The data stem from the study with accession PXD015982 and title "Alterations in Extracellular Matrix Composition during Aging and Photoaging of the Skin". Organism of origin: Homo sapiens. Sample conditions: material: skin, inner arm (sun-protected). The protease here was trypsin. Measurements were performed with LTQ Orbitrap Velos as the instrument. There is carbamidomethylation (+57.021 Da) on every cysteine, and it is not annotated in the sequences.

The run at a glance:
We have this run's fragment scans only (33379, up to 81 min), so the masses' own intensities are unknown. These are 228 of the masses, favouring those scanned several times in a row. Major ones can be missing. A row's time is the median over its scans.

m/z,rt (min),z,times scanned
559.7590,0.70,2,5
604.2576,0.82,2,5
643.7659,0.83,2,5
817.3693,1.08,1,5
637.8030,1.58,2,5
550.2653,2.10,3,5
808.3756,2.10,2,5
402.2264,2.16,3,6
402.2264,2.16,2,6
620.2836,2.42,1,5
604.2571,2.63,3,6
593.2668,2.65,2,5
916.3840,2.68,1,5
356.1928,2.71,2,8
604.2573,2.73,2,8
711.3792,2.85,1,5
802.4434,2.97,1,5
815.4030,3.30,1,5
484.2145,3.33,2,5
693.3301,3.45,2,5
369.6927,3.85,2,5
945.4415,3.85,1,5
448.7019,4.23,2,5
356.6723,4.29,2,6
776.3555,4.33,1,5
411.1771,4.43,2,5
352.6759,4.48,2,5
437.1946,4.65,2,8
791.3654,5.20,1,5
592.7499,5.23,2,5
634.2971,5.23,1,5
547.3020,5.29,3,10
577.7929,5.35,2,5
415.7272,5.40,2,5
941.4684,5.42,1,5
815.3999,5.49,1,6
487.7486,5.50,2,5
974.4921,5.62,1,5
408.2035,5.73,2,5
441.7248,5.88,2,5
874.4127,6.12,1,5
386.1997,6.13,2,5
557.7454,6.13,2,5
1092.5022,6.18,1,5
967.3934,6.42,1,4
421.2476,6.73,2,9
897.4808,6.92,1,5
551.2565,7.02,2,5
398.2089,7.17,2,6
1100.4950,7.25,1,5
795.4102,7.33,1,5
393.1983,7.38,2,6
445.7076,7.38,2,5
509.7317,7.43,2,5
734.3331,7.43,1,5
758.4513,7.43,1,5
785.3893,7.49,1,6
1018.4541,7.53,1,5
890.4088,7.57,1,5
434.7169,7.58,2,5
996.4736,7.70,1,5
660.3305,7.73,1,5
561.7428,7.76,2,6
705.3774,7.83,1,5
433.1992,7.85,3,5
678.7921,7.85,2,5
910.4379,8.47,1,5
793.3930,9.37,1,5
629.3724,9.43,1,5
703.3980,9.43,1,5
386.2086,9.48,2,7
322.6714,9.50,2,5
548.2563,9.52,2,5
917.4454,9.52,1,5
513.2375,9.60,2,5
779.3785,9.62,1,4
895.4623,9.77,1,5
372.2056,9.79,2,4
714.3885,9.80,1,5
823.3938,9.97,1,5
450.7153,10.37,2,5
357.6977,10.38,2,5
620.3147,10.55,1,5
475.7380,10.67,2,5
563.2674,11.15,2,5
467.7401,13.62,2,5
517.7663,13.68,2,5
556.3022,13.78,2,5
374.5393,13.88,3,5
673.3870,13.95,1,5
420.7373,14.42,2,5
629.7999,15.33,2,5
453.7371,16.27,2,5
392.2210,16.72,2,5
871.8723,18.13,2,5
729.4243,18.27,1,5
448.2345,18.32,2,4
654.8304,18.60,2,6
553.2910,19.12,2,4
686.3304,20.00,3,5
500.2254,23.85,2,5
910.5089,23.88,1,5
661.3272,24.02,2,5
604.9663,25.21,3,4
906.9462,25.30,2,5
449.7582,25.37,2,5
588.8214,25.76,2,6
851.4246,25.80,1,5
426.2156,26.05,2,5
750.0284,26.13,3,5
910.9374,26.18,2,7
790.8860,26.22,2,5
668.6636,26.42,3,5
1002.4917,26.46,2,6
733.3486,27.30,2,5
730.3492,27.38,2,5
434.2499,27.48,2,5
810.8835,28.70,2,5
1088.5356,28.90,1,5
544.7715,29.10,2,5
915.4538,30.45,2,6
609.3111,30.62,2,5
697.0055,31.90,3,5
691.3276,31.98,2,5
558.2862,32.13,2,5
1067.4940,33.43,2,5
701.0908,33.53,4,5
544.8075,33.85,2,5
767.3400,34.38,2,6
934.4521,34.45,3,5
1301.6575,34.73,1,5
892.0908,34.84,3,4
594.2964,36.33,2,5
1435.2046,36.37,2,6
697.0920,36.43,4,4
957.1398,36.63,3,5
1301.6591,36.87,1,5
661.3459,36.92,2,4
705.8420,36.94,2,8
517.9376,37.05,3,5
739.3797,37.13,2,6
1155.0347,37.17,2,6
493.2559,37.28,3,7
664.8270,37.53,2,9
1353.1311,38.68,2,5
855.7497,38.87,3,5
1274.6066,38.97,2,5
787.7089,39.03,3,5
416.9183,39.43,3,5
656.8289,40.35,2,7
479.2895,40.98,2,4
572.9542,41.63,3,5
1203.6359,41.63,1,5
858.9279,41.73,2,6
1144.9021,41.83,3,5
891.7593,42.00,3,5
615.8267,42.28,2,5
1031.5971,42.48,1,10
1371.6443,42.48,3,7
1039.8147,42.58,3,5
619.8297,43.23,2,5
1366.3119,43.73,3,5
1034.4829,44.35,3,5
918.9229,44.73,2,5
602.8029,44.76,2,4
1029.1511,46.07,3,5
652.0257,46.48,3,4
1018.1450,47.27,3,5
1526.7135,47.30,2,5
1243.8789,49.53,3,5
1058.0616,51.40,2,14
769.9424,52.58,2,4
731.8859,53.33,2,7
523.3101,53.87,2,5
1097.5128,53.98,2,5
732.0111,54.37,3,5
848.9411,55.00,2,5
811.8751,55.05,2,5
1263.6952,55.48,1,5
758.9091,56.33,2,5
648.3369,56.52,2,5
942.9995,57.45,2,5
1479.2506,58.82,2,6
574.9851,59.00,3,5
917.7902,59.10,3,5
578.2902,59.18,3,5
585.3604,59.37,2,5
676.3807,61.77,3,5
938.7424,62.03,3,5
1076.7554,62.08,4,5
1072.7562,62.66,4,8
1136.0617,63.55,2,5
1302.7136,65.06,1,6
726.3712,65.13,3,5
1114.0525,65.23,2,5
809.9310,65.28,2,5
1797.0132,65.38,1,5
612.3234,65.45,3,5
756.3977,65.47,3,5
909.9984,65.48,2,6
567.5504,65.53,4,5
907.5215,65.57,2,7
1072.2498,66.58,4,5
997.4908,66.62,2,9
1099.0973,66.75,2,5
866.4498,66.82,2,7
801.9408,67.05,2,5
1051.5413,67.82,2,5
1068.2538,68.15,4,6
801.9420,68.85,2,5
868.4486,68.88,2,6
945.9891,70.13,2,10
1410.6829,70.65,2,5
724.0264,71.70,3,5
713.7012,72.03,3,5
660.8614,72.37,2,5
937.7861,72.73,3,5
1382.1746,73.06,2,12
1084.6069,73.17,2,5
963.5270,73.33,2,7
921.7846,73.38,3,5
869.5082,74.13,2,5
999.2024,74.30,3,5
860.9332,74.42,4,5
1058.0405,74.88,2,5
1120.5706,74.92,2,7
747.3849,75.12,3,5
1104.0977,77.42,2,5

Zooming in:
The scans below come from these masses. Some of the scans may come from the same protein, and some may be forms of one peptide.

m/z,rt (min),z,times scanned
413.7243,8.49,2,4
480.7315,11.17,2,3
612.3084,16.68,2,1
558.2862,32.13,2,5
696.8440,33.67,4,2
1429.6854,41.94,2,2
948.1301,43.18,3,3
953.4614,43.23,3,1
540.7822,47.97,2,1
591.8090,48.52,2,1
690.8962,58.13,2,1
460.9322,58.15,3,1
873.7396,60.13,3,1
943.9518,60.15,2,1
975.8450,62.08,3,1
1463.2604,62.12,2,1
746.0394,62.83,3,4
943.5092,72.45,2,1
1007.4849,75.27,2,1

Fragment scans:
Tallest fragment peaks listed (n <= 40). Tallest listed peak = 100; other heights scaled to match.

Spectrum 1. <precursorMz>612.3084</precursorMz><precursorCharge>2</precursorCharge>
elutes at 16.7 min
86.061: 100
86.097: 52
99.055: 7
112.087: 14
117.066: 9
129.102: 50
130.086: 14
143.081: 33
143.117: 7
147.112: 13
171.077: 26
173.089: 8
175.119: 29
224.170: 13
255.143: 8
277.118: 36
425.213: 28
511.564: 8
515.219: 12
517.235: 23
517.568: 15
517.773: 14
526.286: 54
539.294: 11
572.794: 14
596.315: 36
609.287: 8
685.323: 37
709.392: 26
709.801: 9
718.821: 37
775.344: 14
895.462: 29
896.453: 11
Labelled peaks: {"175.12": "y1", "539.29": "y5", "596.32": "y6", "709.39": "y7", "895.46": "y9", "526.29": "y10 2+", "515.22": "b5", "685.32": "b7", "255.14": "y2-NH3", "425.21": "y4-NH3", "517.77": "y10-NH3 2+", "143.08": "internal P[+15.9949]G-CO", "171.08": "internal P[+15.9949]G", "86.10": "imm L/I", "112.09": "imm R-NH3"}
Suggested sequence: GDRGEIGPP[+15.9949]GPR (likely, 70%)

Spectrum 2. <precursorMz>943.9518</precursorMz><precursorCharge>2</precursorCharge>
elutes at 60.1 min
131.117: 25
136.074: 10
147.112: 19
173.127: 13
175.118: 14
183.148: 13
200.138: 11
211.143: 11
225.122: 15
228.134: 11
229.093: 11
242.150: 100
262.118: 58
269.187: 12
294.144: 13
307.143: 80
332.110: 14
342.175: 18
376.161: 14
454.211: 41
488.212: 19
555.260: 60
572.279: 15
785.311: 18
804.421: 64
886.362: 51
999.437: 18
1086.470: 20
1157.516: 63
Labelled peaks: {"147.11": "y1", "307.14": "y2", "454.21": "y3", "555.26": "y4", "785.31": "y6", "886.36": "y7", "999.44": "y8", "1086.47": "y9", "1157.52": "y10", "242.15": "b2", "225.12": "b2-NH3", "200.14": "internal NI-CO", "228.13": "internal NI", "229.09": "internal NN", "262.12": "internal FN", "332.11": "internal TDD", "342.18": "internal NNI", "376.16": "internal FNN"}
Suggested sequence: LQFNNIASITDDTFCK (confident, 99%)

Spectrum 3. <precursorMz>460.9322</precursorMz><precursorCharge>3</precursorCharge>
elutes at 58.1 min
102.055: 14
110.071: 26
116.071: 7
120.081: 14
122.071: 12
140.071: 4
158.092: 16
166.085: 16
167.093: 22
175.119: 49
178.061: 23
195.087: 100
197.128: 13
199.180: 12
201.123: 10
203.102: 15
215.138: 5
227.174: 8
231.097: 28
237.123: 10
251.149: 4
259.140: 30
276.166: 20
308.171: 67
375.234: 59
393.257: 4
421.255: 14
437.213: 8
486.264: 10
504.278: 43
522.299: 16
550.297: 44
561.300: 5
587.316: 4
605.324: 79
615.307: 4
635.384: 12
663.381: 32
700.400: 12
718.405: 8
Labelled peaks: {"175.12": "y1", "276.17": "y2", "375.23": "y3", "504.28": "y4", "605.32": "y5", "718.41": "y6", "195.09": "b2", "308.17": "b3", "421.26": "b4", "550.30": "b5", "663.38": "b6", "158.09": "y1-NH3", "259.14": "y2-NH3", "486.26": "y4-H2O", "587.32": "y5-H2O", "700.40": "y6-H2O", "167.09": "a2", "393.26": "a4", "522.30": "a5", "635.38": "a6", "197.13": "internal LT-H2O", "199.18": "internal IL-CO", "201.12": "internal VT", "203.10": "internal TE-CO", "215.14": "internal LT", "227.17": "internal IL", "231.10": "internal TE", "251.15": "internal HI", "102.06": "imm E", "110.07": "imm H"}
Suggested sequence: GHILELLTEVTR (confident, 99%)

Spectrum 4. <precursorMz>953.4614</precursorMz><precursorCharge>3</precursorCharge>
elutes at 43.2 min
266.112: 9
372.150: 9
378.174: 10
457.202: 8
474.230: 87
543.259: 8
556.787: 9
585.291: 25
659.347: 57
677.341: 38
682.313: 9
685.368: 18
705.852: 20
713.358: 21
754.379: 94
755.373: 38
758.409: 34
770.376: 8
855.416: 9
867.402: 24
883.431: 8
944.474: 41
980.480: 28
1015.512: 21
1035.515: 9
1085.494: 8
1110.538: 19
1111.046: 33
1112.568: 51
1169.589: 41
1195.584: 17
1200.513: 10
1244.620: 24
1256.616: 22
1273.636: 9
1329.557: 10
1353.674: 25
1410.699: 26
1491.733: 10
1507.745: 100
Labelled peaks: {"474.23": "y4", "659.35": "y6", "758.41": "y7", "944.47": "y9", "1015.51": "y10", "1112.57": "y11", "556.79": "y11 2+", "1169.59": "y12", "585.29": "y12 2+", "1256.62": "y13", "1353.67": "y14", "677.34": "y14 2+", "1410.70": "y15", "705.85": "y15 2+", "1507.75": "y16", "754.38": "y16 2+", "1110.54": "y23 2+", "1195.58": "y25 2+", "372.15": "b4", "457.20": "y4-NH3", "1111.05": "y23 2+ M+1"}
Suggested sequence: GEQGPP[+15.9949]GPP[+15.9949]GFQGLPGPSGPAGEVGKP[+15.9949]GER (unlikely, 35%)

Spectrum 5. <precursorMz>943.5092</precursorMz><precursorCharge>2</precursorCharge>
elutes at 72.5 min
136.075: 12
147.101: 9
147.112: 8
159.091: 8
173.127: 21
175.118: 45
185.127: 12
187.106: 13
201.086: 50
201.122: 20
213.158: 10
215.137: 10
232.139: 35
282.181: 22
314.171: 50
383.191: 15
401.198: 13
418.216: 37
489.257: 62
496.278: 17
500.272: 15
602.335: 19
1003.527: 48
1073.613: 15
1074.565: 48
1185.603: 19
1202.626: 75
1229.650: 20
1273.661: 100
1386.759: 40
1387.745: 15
Labelled peaks: {"175.12": "y1", "232.14": "y2", "418.22": "y3", "489.26": "y4", "602.34": "y5", "1003.53": "y9", "1074.57": "y10", "1202.63": "y11", "1273.66": "y12", "1386.76": "y13", "187.11": "b2", "500.27": "b5", "401.20": "y3-NH3", "1185.60": "y11-NH3", "282.18": "b3-H2O", "173.13": "internal SI-CO", "185.13": "internal IA", "201.09": "internal AE", "201.12": "internal SI", "314.17": "internal IAE", "159.09": "imm W"}
Suggested sequence: VSIAELAQASNSLIAWGR (confident, 99%)

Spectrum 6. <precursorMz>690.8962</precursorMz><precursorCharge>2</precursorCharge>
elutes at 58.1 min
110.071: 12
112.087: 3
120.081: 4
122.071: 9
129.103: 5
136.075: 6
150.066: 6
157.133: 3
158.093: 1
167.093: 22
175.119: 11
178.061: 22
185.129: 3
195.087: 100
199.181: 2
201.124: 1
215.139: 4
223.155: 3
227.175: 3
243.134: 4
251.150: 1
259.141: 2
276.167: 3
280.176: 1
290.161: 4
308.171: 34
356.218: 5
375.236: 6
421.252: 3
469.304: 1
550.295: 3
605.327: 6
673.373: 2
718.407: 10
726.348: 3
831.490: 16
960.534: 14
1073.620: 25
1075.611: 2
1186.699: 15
The same neutral mass as scan 3, in a different charge state and at about the same time. The peaks in common include that scan's b3, b4, b5, y1, y2, y3, y5 and y6.
Labelled peaks: {"175.12": "y1", "276.17": "y2", "375.24": "y3", "605.33": "y5", "718.41": "y6", "831.49": "y7", "960.53": "y8", "1073.62": "y9", "1186.70": "y10", "195.09": "b2", "308.17": "b3", "421.25": "b4", "550.30": "b5", "158.09": "y1-NH3", "259.14": "y2-NH3", "290.16": "b3-H2O", "167.09": "a2", "280.18": "a3", "199.18": "internal IL-CO", "201.12": "internal VT", "215.14": "internal LT", "223.16": "internal HI-CO", "227.18": "internal IL", "243.13": "internal LE", "251.15": "internal HI", "356.22": "internal ILE", "469.30": "internal ILEL", "110.07": "imm H", "112.09": "imm R-NH3"}
Suggested sequence: GHILELLTEVTR (confident, 99%)

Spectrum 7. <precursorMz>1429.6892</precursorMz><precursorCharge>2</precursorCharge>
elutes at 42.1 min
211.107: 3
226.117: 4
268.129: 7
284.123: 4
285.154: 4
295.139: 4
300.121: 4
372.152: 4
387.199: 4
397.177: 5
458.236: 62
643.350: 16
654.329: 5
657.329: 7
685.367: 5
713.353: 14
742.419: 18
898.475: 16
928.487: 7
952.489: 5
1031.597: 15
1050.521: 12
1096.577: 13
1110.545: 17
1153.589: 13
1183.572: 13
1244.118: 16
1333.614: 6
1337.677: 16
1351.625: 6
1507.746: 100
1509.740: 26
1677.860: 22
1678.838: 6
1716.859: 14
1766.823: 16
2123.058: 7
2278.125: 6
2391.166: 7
Labelled peaks: {"458.24": "y4", "643.35": "y6", "742.42": "y7", "928.49": "y9", "1096.58": "y11", "1153.59": "y12", "1337.68": "y14", "1507.75": "y16", "1677.86": "y18", "2123.06": "y22", "1110.55": "y23 2+", "1244.12": "y26 2+", "372.15": "b4", "1351.63": "b14", "1333.61": "b14-H2O", "211.11": "internal PP[+15.9949]", "226.12": "internal GPA", "268.13": "internal GPP[+15.9949]", "284.12": "internal PGE"}
Suggested sequence: GEQGPP[+15.9949]GPP[+15.9949]GFQGLP[+15.9949]GPSGPAGEVGKPGER (unlikely, 35%)

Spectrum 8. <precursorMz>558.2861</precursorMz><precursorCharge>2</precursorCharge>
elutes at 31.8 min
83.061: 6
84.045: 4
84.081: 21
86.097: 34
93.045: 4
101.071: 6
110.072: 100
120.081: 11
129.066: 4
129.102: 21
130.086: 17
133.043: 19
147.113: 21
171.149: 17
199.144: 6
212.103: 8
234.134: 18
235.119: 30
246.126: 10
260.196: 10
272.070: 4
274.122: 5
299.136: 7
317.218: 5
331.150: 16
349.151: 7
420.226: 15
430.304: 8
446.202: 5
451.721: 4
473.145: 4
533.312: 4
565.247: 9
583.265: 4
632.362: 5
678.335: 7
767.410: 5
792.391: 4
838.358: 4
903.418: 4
Labelled peaks: {"147.11": "y1", "260.20": "y2", "420.23": "y3", "533.31": "y4", "767.41": "y6", "235.12": "b2", "583.27": "b5", "129.10": "y1-H2O", "130.09": "y1-NH3", "331.15": "b3-H2O", "565.25": "b5-H2O", "678.34": "b6-H2O", "838.36": "b7-H2O", "212.10": "internal PN", "246.13": "internal IC-CO", "274.12": "internal IC", "299.14": "internal PNS", "349.15": "internal NSF", "446.20": "internal PNSF", "84.08": "imm K-NH3", "86.10": "imm L/I", "110.07": "imm H", "120.08": "imm F", "133.04": "imm C(cam)"}
Suggested sequence: HPNSFICLK (confident, 99%)

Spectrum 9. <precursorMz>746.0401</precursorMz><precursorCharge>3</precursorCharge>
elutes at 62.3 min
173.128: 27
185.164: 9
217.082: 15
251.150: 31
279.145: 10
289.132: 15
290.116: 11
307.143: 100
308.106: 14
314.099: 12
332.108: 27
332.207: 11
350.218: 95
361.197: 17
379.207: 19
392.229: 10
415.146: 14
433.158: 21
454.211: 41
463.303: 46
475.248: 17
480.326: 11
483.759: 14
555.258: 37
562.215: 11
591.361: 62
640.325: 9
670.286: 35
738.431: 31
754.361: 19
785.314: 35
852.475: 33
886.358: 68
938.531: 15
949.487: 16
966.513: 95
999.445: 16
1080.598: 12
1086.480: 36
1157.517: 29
Compared with scan 2, this peptide measures about 349.21 Da heavier. Shared peaks include scan 2's y2, y3, y4, y6, y7, y8, y9 and y10. Shifted by that mass: scan 2's b2 to 591.36 (b5 here).
Labelled peaks: {"307.14": "y2", "454.21": "y3", "555.26": "y4", "670.29": "y5", "785.31": "y6", "886.36": "y7", "999.45": "y8", "1086.48": "y9", "1157.52": "y10", "350.22": "b3", "463.30": "b4", "591.36": "b5", "738.43": "b6", "852.48": "b7", "966.51": "b8", "483.76": "b8 2+", "289.13": "y2-H2O", "290.12": "y2-NH3", "332.21": "b3-H2O", "949.49": "b8-NH3", "475.25": "b8-NH3 2+", "185.16": "a2", "217.08": "internal TD", "251.15": "internal IH", "308.11": "internal FC", "314.10": "internal TDD-H2O", "332.11": "internal TDD", "379.21": "internal HLQ", "433.16": "internal TDDT"}
Suggested sequence: VIHLQFNNIASITDDTFCK (confident, 99%)

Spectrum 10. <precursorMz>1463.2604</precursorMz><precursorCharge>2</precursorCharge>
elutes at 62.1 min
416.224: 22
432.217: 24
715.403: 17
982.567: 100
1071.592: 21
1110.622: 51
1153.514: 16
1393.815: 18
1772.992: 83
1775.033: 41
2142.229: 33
Labelled peaks: {"432.22": "y4", "715.40": "y7", "982.57": "y10", "1110.62": "y12", "1393.82": "y15", "1772.99": "y19", "1153.51": "b14"}
Suggested sequence: GPSGEAGTAGPP[+15.9949]GTPGPQGLLGAPGILGLP[+15.9949]GSR (unlikely, 30%)

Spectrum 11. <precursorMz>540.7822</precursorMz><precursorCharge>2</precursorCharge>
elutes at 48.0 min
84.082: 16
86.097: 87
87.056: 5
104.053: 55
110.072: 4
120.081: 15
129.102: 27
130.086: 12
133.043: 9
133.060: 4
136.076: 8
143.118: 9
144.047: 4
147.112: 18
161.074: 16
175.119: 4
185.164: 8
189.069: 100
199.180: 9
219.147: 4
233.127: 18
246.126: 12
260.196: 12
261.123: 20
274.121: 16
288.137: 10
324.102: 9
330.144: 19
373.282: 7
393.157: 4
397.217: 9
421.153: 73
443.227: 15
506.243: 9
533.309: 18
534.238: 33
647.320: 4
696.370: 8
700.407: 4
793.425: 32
Labelled peaks: {"147.11": "y1", "260.20": "y2", "373.28": "y3", "533.31": "y4", "696.37": "y5", "793.43": "y6", "397.22": "y6 2+", "189.07": "b2", "288.14": "b3", "129.10": "y1-H2O", "130.09": "y1-NH3", "161.07": "a2", "233.13": "internal PY-CO", "246.13": "internal CI-CO", "261.12": "internal PY", "274.12": "internal CI", "324.10": "internal YC", "421.15": "internal PYC", "534.24": "internal PYCI", "647.32": "internal PYCII", "84.08": "imm K-NH3", "86.10": "imm L/I", "104.05": "imm M", "133.04": "imm C(cam)", "136.08": "imm Y"}
Suggested sequence: MGVPYCIIK (confident, 99%)

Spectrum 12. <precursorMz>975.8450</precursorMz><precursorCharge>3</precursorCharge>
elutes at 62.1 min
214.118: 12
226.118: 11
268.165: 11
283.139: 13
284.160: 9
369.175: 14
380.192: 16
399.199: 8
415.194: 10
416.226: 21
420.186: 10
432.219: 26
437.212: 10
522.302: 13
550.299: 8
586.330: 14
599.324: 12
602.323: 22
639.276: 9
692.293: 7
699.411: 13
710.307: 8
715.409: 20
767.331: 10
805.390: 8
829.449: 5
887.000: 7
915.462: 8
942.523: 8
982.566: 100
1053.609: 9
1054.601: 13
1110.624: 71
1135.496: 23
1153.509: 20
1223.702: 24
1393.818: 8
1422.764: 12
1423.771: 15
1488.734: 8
Labelled peaks: {"432.22": "y4", "602.32": "y6", "715.41": "y7", "982.57": "y10", "1053.61": "y11", "1110.62": "y12", "1223.70": "y13", "1393.82": "y15", "887.00": "y19 2+", "1153.51": "b14", "415.19": "y4-NH3", "639.28": "b8-H2O", "710.31": "b9-H2O", "767.33": "b10-H2O", "1135.50": "b14-H2O", "214.12": "a3", "226.12": "internal PQ", "268.17": "internal PGI", "283.14": "internal GPQ", "284.16": "internal GLP[+15.9949]", "369.18": "internal PP[+15.9949]GT", "380.19": "internal PGPQ", "437.21": "internal PGPQG", "550.30": "internal PGPQGL"}
Suggested sequence: GPSGEAGTAGPP[+15.9949]GTPGPQGLLGAPGILGLP[+15.9949]GSR (unlikely, 20%); else GPSGEAGTAGPP[+15.9949]GTPGPQGLLGAP[+15.9949]GILGLPGSR (unlikely, 15%)
These differ only in where the modification sits.

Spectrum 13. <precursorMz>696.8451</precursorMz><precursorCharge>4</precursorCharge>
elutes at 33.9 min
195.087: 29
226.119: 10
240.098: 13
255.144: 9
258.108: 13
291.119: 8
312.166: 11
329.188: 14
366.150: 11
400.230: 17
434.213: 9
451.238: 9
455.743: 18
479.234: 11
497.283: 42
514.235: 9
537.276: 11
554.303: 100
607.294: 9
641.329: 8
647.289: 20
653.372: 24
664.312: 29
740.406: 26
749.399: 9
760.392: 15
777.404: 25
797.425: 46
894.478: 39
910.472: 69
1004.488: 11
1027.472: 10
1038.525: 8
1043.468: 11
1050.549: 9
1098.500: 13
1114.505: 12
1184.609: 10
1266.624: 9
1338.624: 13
Labelled peaks: {"329.19": "y3", "400.23": "y4", "497.28": "y5", "554.30": "y6", "653.37": "y7", "740.41": "y8", "797.43": "y9", "910.47": "y10", "455.74": "y10 2+", "1038.53": "y12", "1338.62": "y15", "1004.49": "y22 2+", "195.09": "b2", "366.15": "b4", "479.23": "b5", "607.29": "b6", "664.31": "b7", "777.40": "b8", "255.14": "y2-NH3", "312.17": "y3-NH3", "537.28": "y6-NH3", "291.12": "b3-H2O", "647.29": "b7-NH3", "451.24": "a5", "749.40": "a8", "226.12": "internal GPA", "240.10": "internal P[+15.9949]GS-H2O", "258.11": "internal P[+15.9949]GS"}
Suggested sequence: GHNGLQGLPGIAGHHGDQGAP[+15.9949]GSVGPAGPR (probable, 90%)

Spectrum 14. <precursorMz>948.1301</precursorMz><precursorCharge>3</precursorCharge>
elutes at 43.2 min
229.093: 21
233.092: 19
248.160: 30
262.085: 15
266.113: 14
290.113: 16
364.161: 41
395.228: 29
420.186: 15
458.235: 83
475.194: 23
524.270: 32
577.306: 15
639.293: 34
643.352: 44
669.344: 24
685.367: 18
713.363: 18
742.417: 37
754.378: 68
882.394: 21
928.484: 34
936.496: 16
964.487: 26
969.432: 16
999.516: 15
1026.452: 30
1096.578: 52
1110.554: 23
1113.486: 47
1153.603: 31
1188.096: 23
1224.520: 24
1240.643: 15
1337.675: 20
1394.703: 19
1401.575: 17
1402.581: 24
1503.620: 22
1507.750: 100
Labelled peaks: {"458.24": "y4", "643.35": "y6", "742.42": "y7", "928.48": "y9", "999.52": "y10", "1096.58": "y11", "1153.60": "y12", "577.31": "y12 2+", "1240.64": "y13", "1337.68": "y14", "669.34": "y14 2+", "1394.70": "y15", "1507.75": "y16", "754.38": "y16 2+", "1110.55": "y23 2+"}
Suggested sequence: GEQGPPGPP[+15.9949]GFQGLP[+15.9949]GPSGPAGEVGKPGER (unlikely, 30%)

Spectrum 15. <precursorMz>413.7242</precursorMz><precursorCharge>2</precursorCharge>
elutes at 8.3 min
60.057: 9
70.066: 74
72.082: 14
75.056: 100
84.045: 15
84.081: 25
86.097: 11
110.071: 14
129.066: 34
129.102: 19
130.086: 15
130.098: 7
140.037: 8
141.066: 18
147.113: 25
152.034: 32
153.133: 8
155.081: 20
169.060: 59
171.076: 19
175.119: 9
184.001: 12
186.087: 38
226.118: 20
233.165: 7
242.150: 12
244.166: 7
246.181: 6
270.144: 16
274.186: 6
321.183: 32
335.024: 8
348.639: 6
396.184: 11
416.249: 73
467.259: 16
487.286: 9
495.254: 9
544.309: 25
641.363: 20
Labelled peaks: {"147.11": "y1", "246.18": "y2", "416.25": "y4", "487.29": "y5", "544.31": "y6", "641.36": "y7", "321.18": "y7 2+", "186.09": "b2", "129.10": "y1-H2O", "130.09": "y1-NH3", "169.06": "b2-NH3", "129.07": "internal GA", "155.08": "internal PG", "171.08": "internal P[+15.9949]G", "226.12": "internal QP", "270.14": "internal P[+15.9949]GV", "396.18": "internal PGAP[+15.9949]G", "495.25": "internal PGAP[+15.9949]GV", "70.07": "imm P", "72.08": "imm V", "84.05": "imm Q-NH3", "84.08": "imm K-NH3"}
Suggested sequence: GQPGAP[+15.9949]GVK (likely, 75%)

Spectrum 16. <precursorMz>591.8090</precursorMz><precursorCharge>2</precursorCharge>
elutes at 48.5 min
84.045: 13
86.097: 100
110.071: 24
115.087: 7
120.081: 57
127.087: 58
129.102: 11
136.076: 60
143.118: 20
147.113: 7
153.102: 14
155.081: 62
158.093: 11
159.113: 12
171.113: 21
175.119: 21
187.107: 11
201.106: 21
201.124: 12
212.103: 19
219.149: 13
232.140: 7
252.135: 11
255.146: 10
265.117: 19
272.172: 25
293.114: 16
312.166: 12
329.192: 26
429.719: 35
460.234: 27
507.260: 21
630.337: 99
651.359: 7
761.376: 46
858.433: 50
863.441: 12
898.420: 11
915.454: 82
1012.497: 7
Labelled peaks: {"175.12": "y1", "272.17": "y2", "329.19": "y3", "460.23": "y4", "630.34": "y6", "761.38": "y7", "858.43": "y8", "429.72": "y8 2+", "915.45": "y9", "1012.50": "y10", "171.11": "b2", "158.09": "y1-NH3", "255.15": "y2-NH3", "312.17": "y3-NH3", "898.42": "y9-NH3", "153.10": "b2-H2O", "143.12": "a2", "127.09": "internal GP-CO", "155.08": "internal GP", "212.10": "internal GPG", "252.14": "internal PGP", "86.10": "imm L/I"}
Suggested sequence: LGPGPMGLMGPR (confident, 99%)

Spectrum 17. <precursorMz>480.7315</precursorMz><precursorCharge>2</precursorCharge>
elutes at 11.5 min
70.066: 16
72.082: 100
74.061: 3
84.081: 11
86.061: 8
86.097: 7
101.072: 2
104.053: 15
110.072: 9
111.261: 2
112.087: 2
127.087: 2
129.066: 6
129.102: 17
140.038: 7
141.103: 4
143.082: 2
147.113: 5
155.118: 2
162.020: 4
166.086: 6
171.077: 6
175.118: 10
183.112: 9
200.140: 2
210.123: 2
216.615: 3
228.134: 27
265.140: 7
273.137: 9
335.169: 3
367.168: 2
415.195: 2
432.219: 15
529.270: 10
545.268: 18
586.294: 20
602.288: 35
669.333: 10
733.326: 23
Labelled peaks: {"175.12": "y1", "432.22": "y4", "545.27": "y5", "273.14": "y5 2+", "602.29": "y6", "733.33": "y7", "367.17": "y7 2+", "129.07": "b2", "228.13": "b3", "415.20": "y4-NH3", "210.12": "b3-H2O", "101.07": "a2", "200.14": "a3", "143.08": "internal GP[+15.9949]-CO", "171.08": "internal GP[+15.9949]", "70.07": "imm P", "72.08": "imm V", "104.05": "imm M", "112.09": "imm R-NH3"}
Suggested sequence: AGVMGP[+15.9949]P[+15.9949]GSR (possible, 50%); else AGVM[+15.9949]GPP[+15.9949]GSR (unlikely, 25%)
These differ only in where the modification sits.

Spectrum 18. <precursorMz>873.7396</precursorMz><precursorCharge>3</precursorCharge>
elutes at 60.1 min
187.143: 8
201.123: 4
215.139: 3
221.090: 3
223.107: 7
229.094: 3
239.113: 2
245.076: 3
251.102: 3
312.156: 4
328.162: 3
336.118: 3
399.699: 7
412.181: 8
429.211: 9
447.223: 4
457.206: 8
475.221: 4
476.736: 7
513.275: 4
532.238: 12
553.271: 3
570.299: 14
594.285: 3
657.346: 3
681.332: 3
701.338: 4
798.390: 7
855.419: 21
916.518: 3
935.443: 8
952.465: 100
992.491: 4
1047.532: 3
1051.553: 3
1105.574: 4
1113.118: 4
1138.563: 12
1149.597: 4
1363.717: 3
Labelled peaks: no assignments
Suggested sequence: none found

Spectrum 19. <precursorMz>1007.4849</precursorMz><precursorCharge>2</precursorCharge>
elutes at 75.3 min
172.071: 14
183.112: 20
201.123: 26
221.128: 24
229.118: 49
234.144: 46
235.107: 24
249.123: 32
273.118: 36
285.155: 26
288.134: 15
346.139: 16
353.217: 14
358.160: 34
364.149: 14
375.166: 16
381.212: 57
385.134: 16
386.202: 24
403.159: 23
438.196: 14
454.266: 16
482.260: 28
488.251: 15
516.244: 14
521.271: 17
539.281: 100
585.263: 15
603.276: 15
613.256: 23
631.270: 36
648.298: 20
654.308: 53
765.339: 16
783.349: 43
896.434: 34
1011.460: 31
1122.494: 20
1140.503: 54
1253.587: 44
Labelled peaks: {"234.14": "y2", "381.21": "y3", "482.26": "y4", "539.28": "y5", "654.31": "y6", "783.35": "y7", "896.43": "y8", "1011.46": "y9", "1140.50": "y10", "1253.59": "y11", "229.12": "b2", "648.30": "b6", "521.27": "y5-H2O", "765.34": "y7-H2O", "1122.49": "y10-H2O", "516.24": "b5-H2O", "631.27": "b6-NH3", "201.12": "a2", "172.07": "internal GN", "221.13": "internal FT-CO", "235.11": "internal FS", "249.12": "internal FT", "273.12": "internal TGN", "285.16": "internal GNL", "346.14": "internal DFT-H2O", "358.16": "internal IED", "364.15": "internal DFT", "386.20": "internal TGNL"}
Suggested sequence: LDFTGNLIEDIEDGTFSK (confident, 99%)

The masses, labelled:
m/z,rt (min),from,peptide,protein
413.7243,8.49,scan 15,GQPGAP[+15.9949]GVK (uncertain),"COL1A2, if the peptide is right"
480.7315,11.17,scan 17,AGVMGP[+15.9949]P[+15.9949]GSR (only a guess),"COL1A2, if the peptide is right"
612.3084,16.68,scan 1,GDRGEIGPP[+15.9949]GPR (uncertain),"COL5A1, if the peptide is right"
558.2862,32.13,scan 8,HPNSFICLK,OGN
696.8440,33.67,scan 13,GHNGLQGLPGIAGHHGDQGAP[+15.9949]GSVGPAGPR,COL1A2
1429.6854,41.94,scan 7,GEQGPP[+15.9949]GPP[+15.9949]GFQGLP[+15.9949]GPSGPAGEVGKPGER (only a guess),"COL1A2, if the peptide is right"
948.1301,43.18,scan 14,GEQGPPGPP[+15.9949]GFQGLP[+15.9949]GPSGPAGEVGKPGER (only a guess),"COL1A2, if the peptide is right"
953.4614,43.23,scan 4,GEQGPP[+15.9949]GPP[+15.9949]GFQGLPGPSGPAGEVGKP[+15.9949]GER (only a guess),"COL1A2, if the peptide is right"
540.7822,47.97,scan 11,MGVPYCIIK,RPL7A
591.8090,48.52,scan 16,LGPGPMGLMGPR,COL1A2
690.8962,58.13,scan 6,GHILELLTEVTR,CASP14
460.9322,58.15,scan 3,GHILELLTEVTR,CASP14
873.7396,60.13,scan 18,unlabelled,-
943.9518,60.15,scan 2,LQFNNIASITDDTFCK,OGN
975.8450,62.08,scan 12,GPSGEAGTAGPP[+15.9949]GTPGPQGLLGAPGILGLP[+15.9949]GSR (only a guess),"COL1A2, if the peptide is right"
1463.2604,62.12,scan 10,GPSGEAGTAGPP[+15.9949]GTPGPQGLLGAPGILGLP[+15.9949]GSR (only a guess),"COL1A2, if the peptide is right"
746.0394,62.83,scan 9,VIHLQFNNIASITDDTFCK,OGN
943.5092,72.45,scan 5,VSIAELAQASNSLIAWGR,DDRGK1
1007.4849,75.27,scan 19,LDFTGNLIEDIEDGTFSK,OGN

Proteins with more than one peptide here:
- Scans 2, 8, 9 and 19: 4 peptides of Mimecan (OGN, P20774). These scans cover residues 148-165, 238-256 and 282-290 of its 298 residues.
- Scans 13 and 16: 2 peptides of Collagen alpha-2(I) chain (COL1A2, P08123). These scans cover residues 88-99 and 1024-1053 of its 1366 residues. Scans 4, 7, 10, 12, 14, 15 and 17 may belong here too.